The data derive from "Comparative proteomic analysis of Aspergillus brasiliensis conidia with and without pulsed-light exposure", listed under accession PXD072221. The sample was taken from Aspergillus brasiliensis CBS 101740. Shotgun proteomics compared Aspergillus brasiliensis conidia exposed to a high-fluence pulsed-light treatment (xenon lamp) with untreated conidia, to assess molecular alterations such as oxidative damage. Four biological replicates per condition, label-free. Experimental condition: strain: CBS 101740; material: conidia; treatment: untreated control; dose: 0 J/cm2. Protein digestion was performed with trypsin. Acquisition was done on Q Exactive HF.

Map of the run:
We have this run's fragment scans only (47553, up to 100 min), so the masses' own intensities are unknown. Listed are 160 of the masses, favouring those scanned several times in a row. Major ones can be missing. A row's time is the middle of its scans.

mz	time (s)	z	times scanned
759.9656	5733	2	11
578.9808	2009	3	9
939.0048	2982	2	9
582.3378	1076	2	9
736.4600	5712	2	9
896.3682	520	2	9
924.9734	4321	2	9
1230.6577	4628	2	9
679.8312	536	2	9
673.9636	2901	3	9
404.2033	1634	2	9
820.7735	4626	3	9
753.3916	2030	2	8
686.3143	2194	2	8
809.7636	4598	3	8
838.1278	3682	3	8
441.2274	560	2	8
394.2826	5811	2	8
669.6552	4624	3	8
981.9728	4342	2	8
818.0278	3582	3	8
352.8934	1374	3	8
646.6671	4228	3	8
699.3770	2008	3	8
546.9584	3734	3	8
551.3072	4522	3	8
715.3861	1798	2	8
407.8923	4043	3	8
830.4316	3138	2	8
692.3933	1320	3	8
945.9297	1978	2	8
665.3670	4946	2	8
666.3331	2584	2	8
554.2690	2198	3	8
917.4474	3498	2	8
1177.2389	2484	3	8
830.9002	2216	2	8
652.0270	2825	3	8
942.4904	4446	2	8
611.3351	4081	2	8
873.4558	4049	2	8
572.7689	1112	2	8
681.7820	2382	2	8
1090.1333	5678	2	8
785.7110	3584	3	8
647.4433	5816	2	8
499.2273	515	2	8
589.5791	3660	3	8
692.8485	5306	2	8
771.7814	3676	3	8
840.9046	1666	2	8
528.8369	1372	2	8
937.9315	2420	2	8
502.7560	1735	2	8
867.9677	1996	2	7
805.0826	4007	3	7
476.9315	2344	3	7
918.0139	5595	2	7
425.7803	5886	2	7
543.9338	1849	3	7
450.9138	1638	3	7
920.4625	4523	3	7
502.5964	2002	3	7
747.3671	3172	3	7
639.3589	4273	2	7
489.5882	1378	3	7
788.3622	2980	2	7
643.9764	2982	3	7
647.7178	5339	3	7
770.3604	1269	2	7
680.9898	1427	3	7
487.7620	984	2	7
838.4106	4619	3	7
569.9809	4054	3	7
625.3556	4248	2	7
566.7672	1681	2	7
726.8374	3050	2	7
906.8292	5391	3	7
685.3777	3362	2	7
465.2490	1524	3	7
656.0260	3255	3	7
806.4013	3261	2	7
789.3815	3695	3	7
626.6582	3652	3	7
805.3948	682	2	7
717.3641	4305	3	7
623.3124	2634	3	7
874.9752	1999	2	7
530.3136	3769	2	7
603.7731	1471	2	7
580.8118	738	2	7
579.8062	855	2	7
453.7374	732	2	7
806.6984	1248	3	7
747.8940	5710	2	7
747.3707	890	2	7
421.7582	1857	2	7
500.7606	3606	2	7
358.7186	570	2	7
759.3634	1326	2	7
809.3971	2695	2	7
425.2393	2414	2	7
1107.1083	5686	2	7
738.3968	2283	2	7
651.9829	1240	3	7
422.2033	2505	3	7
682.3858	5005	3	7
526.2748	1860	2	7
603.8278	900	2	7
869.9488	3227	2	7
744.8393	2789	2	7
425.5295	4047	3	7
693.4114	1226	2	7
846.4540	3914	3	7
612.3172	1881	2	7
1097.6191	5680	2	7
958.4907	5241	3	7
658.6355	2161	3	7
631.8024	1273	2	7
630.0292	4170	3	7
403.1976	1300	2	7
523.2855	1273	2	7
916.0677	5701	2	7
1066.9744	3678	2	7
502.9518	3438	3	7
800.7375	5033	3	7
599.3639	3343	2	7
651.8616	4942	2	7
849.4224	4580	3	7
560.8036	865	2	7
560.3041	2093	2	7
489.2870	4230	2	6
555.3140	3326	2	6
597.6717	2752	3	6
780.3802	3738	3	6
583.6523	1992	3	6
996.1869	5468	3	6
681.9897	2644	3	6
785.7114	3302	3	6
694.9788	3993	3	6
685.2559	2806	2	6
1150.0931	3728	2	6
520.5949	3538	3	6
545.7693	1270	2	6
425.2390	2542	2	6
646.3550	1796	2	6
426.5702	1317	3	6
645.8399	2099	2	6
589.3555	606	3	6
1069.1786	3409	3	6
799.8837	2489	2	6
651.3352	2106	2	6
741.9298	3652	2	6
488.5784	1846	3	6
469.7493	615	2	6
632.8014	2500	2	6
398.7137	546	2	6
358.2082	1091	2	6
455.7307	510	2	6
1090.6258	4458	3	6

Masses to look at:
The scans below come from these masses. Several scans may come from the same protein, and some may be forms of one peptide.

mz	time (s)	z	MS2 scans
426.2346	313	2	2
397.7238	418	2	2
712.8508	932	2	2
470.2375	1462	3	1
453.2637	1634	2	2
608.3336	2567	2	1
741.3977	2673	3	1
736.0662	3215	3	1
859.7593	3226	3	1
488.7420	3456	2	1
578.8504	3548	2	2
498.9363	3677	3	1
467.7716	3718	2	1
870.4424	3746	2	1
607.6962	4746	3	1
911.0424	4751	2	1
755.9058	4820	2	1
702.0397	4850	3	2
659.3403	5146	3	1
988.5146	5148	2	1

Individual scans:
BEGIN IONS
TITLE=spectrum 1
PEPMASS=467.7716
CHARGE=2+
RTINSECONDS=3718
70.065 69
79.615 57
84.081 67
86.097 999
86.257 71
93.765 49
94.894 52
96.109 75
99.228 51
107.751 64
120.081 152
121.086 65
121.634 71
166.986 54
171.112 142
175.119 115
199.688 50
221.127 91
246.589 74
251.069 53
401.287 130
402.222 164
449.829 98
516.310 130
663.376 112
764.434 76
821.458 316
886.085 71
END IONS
Assignments: imm. L/I (86.097); y7 (821.458); y7-H2O^2 (402.222); imm. F (120.081); b2 (171.112); y4 (516.310); y3 (401.287); y1 (175.119); y5 (663.376); y6 (764.434)
Possible sequences:
* IGTFDLLR, 99%

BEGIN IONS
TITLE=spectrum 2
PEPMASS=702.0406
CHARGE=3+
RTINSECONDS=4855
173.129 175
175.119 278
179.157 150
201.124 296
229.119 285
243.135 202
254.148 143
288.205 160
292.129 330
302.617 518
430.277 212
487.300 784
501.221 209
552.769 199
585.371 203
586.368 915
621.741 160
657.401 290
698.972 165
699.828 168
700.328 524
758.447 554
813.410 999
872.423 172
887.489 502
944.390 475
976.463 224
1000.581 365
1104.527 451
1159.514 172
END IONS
Assignments: b8 (813.410); y6 (586.368); y5 (487.300); y8 (758.447); b7 (700.328); y9 (887.489); b10 (1104.527); y10 (1000.581); int(YQ) (292.129); y7 (657.401); y1 (175.119); b9 (976.463); y4 (430.277); int(LE) (243.135); b10^2 (552.769); y2 (288.205)
Possible sequences:
* KGEADQAIYQLETAVGAAIR, 99%

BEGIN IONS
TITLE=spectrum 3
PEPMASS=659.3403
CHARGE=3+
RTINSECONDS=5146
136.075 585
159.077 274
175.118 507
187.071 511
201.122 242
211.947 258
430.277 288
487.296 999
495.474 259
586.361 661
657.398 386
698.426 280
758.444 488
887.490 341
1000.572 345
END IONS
Compared with scan 2, this peptide measures about 128.10 Da lighter. Shared peaks include scan 2's y1, y4, y5, y6, y7, y8, y9 and y10.
Assignments: y5 (487.296); y6 (586.361); imm. Y (136.075); b2 (187.071); y1 (175.118); y8 (758.444); y7 (657.398); y10 (1000.572); y9 (887.490); y4 (430.277); a2 (159.077)
Possible sequences:
* GEADQAIYQLETAVGAAIR, 99%

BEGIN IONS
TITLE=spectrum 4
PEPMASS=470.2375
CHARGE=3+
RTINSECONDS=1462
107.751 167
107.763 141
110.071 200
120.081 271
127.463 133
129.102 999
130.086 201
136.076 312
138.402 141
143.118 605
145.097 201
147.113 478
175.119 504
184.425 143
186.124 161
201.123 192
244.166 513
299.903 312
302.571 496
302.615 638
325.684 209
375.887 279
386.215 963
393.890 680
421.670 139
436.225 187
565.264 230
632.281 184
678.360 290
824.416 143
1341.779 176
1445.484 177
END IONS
Assignments: y3 (386.215); y1 (175.119); b6 (678.360); imm. H (110.071); y5 (632.281)
Possible sequences:
* LEHGQLVMDPNR, 90%

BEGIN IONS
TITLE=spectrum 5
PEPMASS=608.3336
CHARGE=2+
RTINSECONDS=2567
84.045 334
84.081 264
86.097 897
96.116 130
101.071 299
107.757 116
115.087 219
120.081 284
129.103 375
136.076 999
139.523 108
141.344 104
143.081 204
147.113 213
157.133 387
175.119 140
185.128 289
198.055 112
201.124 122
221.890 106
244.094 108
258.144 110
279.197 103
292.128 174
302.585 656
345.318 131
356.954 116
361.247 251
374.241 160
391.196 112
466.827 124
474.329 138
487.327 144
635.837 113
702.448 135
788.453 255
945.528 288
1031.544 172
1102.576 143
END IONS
Assignments: imm. L/I (86.097); a2 (157.133); y1-H2O (129.103); imm. Q-NH3 (84.045); imm. Q (101.071); b2 (185.128); imm. K-NH3 (84.081); y7 (788.453); y1 (147.113); y9 (1031.544); y3 (374.241); y4 (487.327); y10 (1102.576)
Possible sequences:
* LADQSVDLNLK, 99%

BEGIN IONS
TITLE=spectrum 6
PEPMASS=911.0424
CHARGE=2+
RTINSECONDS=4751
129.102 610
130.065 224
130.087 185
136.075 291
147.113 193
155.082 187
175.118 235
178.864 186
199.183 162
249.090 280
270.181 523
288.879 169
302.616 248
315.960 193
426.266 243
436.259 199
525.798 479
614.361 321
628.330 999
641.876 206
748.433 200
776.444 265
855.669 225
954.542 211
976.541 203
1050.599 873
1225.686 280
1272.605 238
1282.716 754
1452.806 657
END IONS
Assignments: y13 (1282.716); y15 (1452.806); a2 (129.102); b3 (270.181); y12 (1225.686); y16^2 (776.444); b5 (426.266); y13^2 (641.876); y7 (748.433); y4 (436.259); y1 (147.113); y1-NH3 (130.087)
Possible sequences:
* VGIVGIGGLGHLAIQFAAK, 90%

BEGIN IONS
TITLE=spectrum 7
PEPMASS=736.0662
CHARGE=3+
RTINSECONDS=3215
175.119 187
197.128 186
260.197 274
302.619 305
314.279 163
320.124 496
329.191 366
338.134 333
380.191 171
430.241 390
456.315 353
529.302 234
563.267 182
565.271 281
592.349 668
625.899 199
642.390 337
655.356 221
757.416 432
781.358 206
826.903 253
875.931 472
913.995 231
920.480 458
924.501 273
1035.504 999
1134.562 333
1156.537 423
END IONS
Assignments: y11^2 (592.349); b16^2 (875.931); y4 (456.315); b5 (565.271); y2 (260.197); y17^2 (913.995); y18^3 (655.356); b3 (380.191)
Possible sequences:
* LEHGQLVMDPNRFGGVPVIK, 90%

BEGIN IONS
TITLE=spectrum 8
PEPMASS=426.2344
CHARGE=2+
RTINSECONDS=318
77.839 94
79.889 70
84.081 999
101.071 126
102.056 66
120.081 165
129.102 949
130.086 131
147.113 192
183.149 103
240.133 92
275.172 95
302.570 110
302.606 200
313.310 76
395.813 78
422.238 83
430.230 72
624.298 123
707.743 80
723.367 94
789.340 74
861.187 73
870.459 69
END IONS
Assignments: imm. K-NH3 (84.081); y1-H2O (129.102); y1 (147.113); imm. F (120.081); y1-NH3 (130.086); imm. Q (101.071); y5 (624.298); y2 (275.172); y6 (723.367); y3 (422.238); b4 (430.230)
Possible sequences:
* KVSDFQK, 99%

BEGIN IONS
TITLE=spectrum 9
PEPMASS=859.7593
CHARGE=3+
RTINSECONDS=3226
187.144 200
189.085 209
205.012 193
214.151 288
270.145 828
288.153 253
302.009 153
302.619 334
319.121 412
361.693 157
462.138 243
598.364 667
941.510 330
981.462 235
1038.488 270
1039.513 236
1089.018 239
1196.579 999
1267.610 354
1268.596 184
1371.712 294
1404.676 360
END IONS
Assignments: y11 (1196.579); b3-H2O (270.145); y13 (1404.676); y12 (1267.610); y19^2 (1038.488); b3 (288.153); y20^2 (1089.018); b20-H2O^2 (1039.513); y9-NH3 (981.462); b2 (189.085)
Possible sequences:
* STVLTLQSDDIHAPTTAESQFSTK, 90%

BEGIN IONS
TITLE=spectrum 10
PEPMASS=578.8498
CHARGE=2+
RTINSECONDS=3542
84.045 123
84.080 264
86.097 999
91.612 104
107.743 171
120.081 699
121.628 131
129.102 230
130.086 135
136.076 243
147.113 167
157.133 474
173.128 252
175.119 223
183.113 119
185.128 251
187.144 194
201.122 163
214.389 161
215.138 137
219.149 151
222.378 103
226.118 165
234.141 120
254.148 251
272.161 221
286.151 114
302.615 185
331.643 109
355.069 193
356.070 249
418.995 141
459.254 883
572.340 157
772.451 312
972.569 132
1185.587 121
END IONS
Assignments: imm. L/I (86.097); y4 (459.254); a2 (157.133); y7 (772.451); imm. K-NH3 (84.080); int(LS-CO) (173.128); b2 (185.128); b3-H2O (254.148); y1-H2O (129.102); b3 (272.161); y1 (147.113); int(PQ) (226.118); int(LS) (201.122); y5 (572.340); y1-NH3 (130.086); y9 (972.569); imm. Q-NH3 (84.045); y2 (234.141); int(LS-H2O) (183.113)
Possible sequences:
* ALSISLLPQSK, 99%

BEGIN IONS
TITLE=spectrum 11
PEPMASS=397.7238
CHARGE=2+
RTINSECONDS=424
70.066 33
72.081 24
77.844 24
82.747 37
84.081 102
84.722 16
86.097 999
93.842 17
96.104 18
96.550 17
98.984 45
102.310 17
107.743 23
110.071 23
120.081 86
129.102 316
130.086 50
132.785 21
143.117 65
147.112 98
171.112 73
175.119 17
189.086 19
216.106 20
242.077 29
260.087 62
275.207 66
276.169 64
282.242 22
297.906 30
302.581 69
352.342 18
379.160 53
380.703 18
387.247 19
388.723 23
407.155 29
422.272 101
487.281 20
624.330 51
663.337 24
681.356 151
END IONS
Assignments: imm. L/I (86.097); y1-H2O (129.102); y6 (681.356); imm. K-NH3 (84.081); y3 (422.272); y1 (147.112); imm. F (120.081); b2 (171.112); y2 (275.207); a2 (143.117); int(FK) (276.169); int(GSD) (260.087); y5 (624.330); y1-NH3 (130.086); int(GSDF) (407.155); int(GSD-H2O) (242.077); y6-H2O (663.337); p-H2O^2 (388.723)
Possible sequences:
* LGSDFKK, 98%

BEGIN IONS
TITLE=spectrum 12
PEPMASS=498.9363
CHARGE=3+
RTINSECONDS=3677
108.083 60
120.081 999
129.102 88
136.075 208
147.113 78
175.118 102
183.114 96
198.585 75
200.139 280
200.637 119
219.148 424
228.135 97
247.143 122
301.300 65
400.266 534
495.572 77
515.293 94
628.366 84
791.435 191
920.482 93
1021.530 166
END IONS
Assignments: imm. F (120.081); y3 (400.266); a2 (219.148); int(NL-CO) (200.139); imm. Y (136.075); y6 (791.435); y8 (1021.530); b2 (247.143); y3^2 (200.637); y1 (175.118); int(NL) (228.135); y4 (515.293); y7 (920.482)
Possible sequences:
* FVNLTEYLDPKR, 99%

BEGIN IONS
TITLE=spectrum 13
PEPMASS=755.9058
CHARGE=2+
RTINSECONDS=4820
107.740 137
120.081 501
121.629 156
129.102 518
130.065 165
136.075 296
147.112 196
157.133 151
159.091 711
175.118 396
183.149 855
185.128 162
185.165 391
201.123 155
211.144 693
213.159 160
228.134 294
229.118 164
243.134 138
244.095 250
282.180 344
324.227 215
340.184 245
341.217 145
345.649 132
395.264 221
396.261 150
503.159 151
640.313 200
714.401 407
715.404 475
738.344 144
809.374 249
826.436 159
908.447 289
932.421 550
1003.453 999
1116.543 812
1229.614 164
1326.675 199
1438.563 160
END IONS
Assignments: y8 (1003.453); y9 (1116.543); y7 (932.421); imm. F (120.081); y1 (175.118); b3 (282.180); imm. Y (136.075); b4 (395.264); int(PLL) (324.227); y5 (640.313); y11 (1326.675); y10 (1229.614); b2 (185.128); a2 (157.133)
Possible sequences:
* IAPLLAYENGFFR, 99%

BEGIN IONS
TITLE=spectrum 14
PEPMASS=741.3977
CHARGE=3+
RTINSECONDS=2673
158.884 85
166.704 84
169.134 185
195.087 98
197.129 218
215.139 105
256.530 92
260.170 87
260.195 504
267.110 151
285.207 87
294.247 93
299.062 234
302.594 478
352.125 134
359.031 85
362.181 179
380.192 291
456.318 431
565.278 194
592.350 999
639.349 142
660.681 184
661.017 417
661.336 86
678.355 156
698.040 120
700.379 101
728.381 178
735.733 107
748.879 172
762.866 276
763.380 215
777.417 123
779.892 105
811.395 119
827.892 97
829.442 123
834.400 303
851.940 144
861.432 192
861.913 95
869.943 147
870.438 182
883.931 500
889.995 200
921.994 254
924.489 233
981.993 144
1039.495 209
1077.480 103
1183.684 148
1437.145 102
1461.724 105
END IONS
Compared with scan 7, the neutral mass is about 15.99 Da heavier. Shared peaks include scan 7's b3, b5, y2, y4 and y11^2. Shifted by that mass, divided by the ion's charge: scan 7's b16^2 to 883.931, y17^2 to 921.994, y18^3 to 660.681.
Assignments: y11^2 (592.350); y2 (260.195); b16^2 (883.931); y4 (456.318); y18^3 isotope (661.017); b15^2 (834.400); b3 (380.192); y17^2 (921.994); int(VP) (197.129); b9 (1039.495); y17-CH4SO^2 (889.995); b5 (565.278); int(VP-CO) (169.134); y18^3 (660.681); b3-H2O (362.181); b6 (678.355); int(EH) (267.110); y11 (1183.684); b18^2 (981.993); y15^2 (829.442); b7 (777.417); a2 (215.139); int(HG) (195.087); b6-NH3 (661.336)
Possible sequences:
* LEHGQLVM[Oxidation]DPNRFGGVPVIK, 90%

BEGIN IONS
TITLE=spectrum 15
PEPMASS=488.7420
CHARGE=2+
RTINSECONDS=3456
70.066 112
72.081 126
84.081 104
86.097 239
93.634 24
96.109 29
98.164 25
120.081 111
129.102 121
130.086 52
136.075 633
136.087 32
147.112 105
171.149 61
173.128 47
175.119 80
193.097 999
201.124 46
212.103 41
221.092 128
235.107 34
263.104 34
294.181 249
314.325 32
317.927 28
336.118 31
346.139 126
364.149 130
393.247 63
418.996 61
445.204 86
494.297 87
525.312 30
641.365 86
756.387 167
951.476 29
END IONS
Assignments: a2 (193.097); imm. Y (136.075); y2 (294.181); y6 (756.387); int(DFT) (364.149); b2 (221.092); imm. V (72.081); int(DFT-H2O) (346.139); y1-H2O (129.102); imm. F (120.081); y1 (147.112); imm. K-NH3 (84.081); y4 (494.297); y5 (641.365); y3 (393.247); y1-NH3 (130.086); int(TV-CO) (173.128); int(TV) (201.124); int(DF) (263.104); int(DF-CO) (235.107); b3 (336.118)
Possible sequences:
* GYDFTVFK, 99%

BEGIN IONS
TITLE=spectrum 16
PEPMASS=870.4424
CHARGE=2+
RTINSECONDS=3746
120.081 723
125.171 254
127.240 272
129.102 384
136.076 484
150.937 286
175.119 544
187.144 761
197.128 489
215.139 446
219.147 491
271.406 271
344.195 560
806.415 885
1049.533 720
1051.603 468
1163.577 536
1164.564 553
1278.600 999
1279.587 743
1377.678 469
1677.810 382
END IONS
Assignments: y12 (1278.600); y7 (806.415); a2 (187.144); imm. F (120.081); y10 (1049.533); b3-H2O (344.195); y1 (175.119); y11 (1163.577); b2-H2O (197.128); y13 (1377.678); b2 (215.139)
Possible sequences:
* ITFVDNGSVSFSNPVR as its M+1 isotope, 90%

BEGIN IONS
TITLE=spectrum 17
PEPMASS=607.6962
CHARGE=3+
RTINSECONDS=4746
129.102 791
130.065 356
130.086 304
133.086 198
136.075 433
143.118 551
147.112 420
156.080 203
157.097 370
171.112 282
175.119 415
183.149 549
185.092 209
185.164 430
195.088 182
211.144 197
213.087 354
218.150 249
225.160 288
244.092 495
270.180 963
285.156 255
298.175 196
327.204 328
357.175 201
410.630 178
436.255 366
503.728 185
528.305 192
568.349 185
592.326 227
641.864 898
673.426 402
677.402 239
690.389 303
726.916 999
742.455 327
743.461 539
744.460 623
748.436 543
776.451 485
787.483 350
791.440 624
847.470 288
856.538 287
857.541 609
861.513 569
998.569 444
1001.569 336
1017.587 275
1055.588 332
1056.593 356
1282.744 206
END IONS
Same neutral mass as scan 6, in a different charge state and at about the same time. Shared peaks include that scan's b3, y1, y4, y7, y13, y13^2 and y16^2.
Assignments: y15^2 (726.916); b3 (270.180); y13^2 (641.864); a2 (129.102); y8 (861.513); int(GI-CO) (143.118); y7 (748.436); y16^2 (776.451); y9 (998.569); y1 (147.112); b2 (157.097); y4 (436.255); y10 isotope (1056.593); y10 (1055.588); int(GIVG) (327.204); y1-NH3 (130.086); int(GI) (171.112); int(GIGG) (285.156); y2 (218.150); y6 (677.402); y13 (1282.744); y10^2 (528.305); int(GH) (195.088)
Possible sequences:
* VGIVGIGGLGHLAIQFAAK, 99%

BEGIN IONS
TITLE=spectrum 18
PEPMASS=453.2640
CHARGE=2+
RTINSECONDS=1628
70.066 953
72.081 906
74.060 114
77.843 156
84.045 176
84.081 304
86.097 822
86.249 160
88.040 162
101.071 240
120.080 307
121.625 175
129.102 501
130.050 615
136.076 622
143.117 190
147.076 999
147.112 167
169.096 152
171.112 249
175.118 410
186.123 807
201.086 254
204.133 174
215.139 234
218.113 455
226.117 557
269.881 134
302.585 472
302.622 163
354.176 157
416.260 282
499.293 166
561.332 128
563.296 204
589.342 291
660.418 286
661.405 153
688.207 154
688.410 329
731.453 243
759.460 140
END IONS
Assignments: y1 (147.076); imm. V (72.081); imm. L/I (86.097); imm. Y (136.076); y1-NH3 (130.050); y2 (218.113); b6 (688.410); b5 (589.342); a6 (660.418); y2-NH3 (201.086); imm. Q (101.071); imm. Q-NH3 (84.045)
Possible sequences:
* YRGVLVAQ, 90%

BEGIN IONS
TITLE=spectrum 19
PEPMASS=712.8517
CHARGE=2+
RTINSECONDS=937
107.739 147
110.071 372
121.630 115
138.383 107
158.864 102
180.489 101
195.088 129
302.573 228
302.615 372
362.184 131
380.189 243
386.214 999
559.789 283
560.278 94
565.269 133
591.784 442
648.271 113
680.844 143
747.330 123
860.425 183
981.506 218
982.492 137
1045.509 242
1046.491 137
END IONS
Assignments: y3 (386.214); y10^2 (591.784); imm. H (110.071); y10-CH4SO^2 (559.789); b3 (380.189); y9 (1045.509); y9-CH4SO (981.506); y7 (860.425); p-CH4SO^2 (680.844); b5 (565.269); b3-H2O (362.184); int(HG) (195.088); y6 (747.330); y5 (648.271)
Possible sequences:
* LEHGQLVM[Oxidation]DPNR, 90%

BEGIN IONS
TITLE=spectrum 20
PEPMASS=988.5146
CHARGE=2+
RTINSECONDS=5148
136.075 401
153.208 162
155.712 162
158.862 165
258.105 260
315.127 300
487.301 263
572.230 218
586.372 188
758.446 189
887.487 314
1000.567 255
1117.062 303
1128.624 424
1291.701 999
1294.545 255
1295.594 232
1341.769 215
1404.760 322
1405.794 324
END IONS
Same neutral mass as scan 3, at another charge and at about the same time. Recurring here: that scan's y5, y6, y8, y9 and y10.
Assignments: y12 (1291.701); y11 (1128.624); imm. Y (136.075); y13 (1404.760); y9 (887.487); int(ADQ) (315.127); y5 (487.301); b3 (258.105); y10 (1000.567); b6 (572.230); y8 (758.446); y6 (586.372)
Possible sequences:
* GEADQAIYQLETAVGAAIR, 90%

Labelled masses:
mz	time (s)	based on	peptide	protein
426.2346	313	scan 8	KVSDFQK	UTP--glucose-1-phosphate uridylyltransferase (A0A1L9U4G0)
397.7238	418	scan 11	LGSDFKK	UTP--glucose-1-phosphate uridylyltransferase (A0A1L9U4G0)
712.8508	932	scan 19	LEHGQLVM[Oxidation]DPNR	UTP--glucose-1-phosphate uridylyltransferase (A0A1L9U4G0)
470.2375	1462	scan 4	LEHGQLVMDPNR	UTP--glucose-1-phosphate uridylyltransferase (A0A1L9U4G0)
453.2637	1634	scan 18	YRGVLVAQ	Enoyl reductase (ER) domain-containing protein (A0A1L9UDW2)
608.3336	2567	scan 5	LADQSVDLNLK	Ubiquitin-like modifier-activating enzyme ATG7 (A0A1L9UUR2)
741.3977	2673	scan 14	LEHGQLVM[Oxidation]DPNRFGGVPVIK	UTP--glucose-1-phosphate uridylyltransferase (A0A1L9U4G0)
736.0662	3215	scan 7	LEHGQLVMDPNRFGGVPVIK	UTP--glucose-1-phosphate uridylyltransferase (A0A1L9U4G0)
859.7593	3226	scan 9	STVLTLQSDDIHAPTTAESQFSTK	Ubiquitin-like modifier-activating enzyme ATG7 (A0A1L9UUR2)
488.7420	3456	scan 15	GYDFTVFK	Enoyl reductase (ER) domain-containing protein (A0A1L9UDW2)
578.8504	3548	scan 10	ALSISLLPQSK	Selenoprotein O (A0A1L9UN87)
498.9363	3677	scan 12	FVNLTEYLDPKR	Ubiquitin-like modifier-activating enzyme ATG7 (A0A1L9UUR2)
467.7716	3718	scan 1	IGTFDLLR	Selenoprotein O (A0A1L9UN87)
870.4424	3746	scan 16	ITFVDNGSVSFSNPVR as its M+1 isotope	Ubiquitin-like modifier-activating enzyme ATG7 (A0A1L9UUR2)
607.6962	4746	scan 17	VGIVGIGGLGHLAIQFAAK	Enoyl reductase (ER) domain-containing protein (A0A1L9UDW2)
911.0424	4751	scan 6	VGIVGIGGLGHLAIQFAAK	Enoyl reductase (ER) domain-containing protein (A0A1L9UDW2)
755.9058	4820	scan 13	IAPLLAYENGFFR	Ubiquitin-like modifier-activating enzyme ATG7 (A0A1L9UUR2)
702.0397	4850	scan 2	KGEADQAIYQLETAVGAAIR	UTP--glucose-1-phosphate uridylyltransferase (A0A1L9U4G0)
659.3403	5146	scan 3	GEADQAIYQLETAVGAAIR	UTP--glucose-1-phosphate uridylyltransferase (A0A1L9U4G0)
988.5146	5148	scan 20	GEADQAIYQLETAVGAAIR	UTP--glucose-1-phosphate uridylyltransferase (A0A1L9U4G0)

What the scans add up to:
- Scans 1 and 10: 2 peptides of Selenoprotein O (ASPBRDRAFT_29919, A0A1L9UN87). These scans cover residues 238-248 and 270-277 of its 661 residues.
- Scans 2, 3, 4, 7, 8, 11, 14, 19 and 20: 6 peptides of UTP--glucose-1-phosphate uridylyltransferase (ASPBRDRAFT_59659, A0A1L9U4G0). These scans cover residues 372-391 and 425-457 of its 521 residues.
- Scans 5, 9, 12, 13 and 16: 5 peptides of Ubiquitin-like modifier-activating enzyme ATG7 (ASPBRDRAFT_37663, A0A1L9UUR2). These scans cover residues 237-249, 309-332, 352-374 and 418-433 of its 591 residues.
- Scans 6, 15, 17 and 18: 3 peptides of Enoyl reductase (ER) domain-containing protein (ASPBRDRAFT_130124, A0A1L9UDW2). These scans cover residues 2-9, 165-183 and 325-332 of its 332 residues.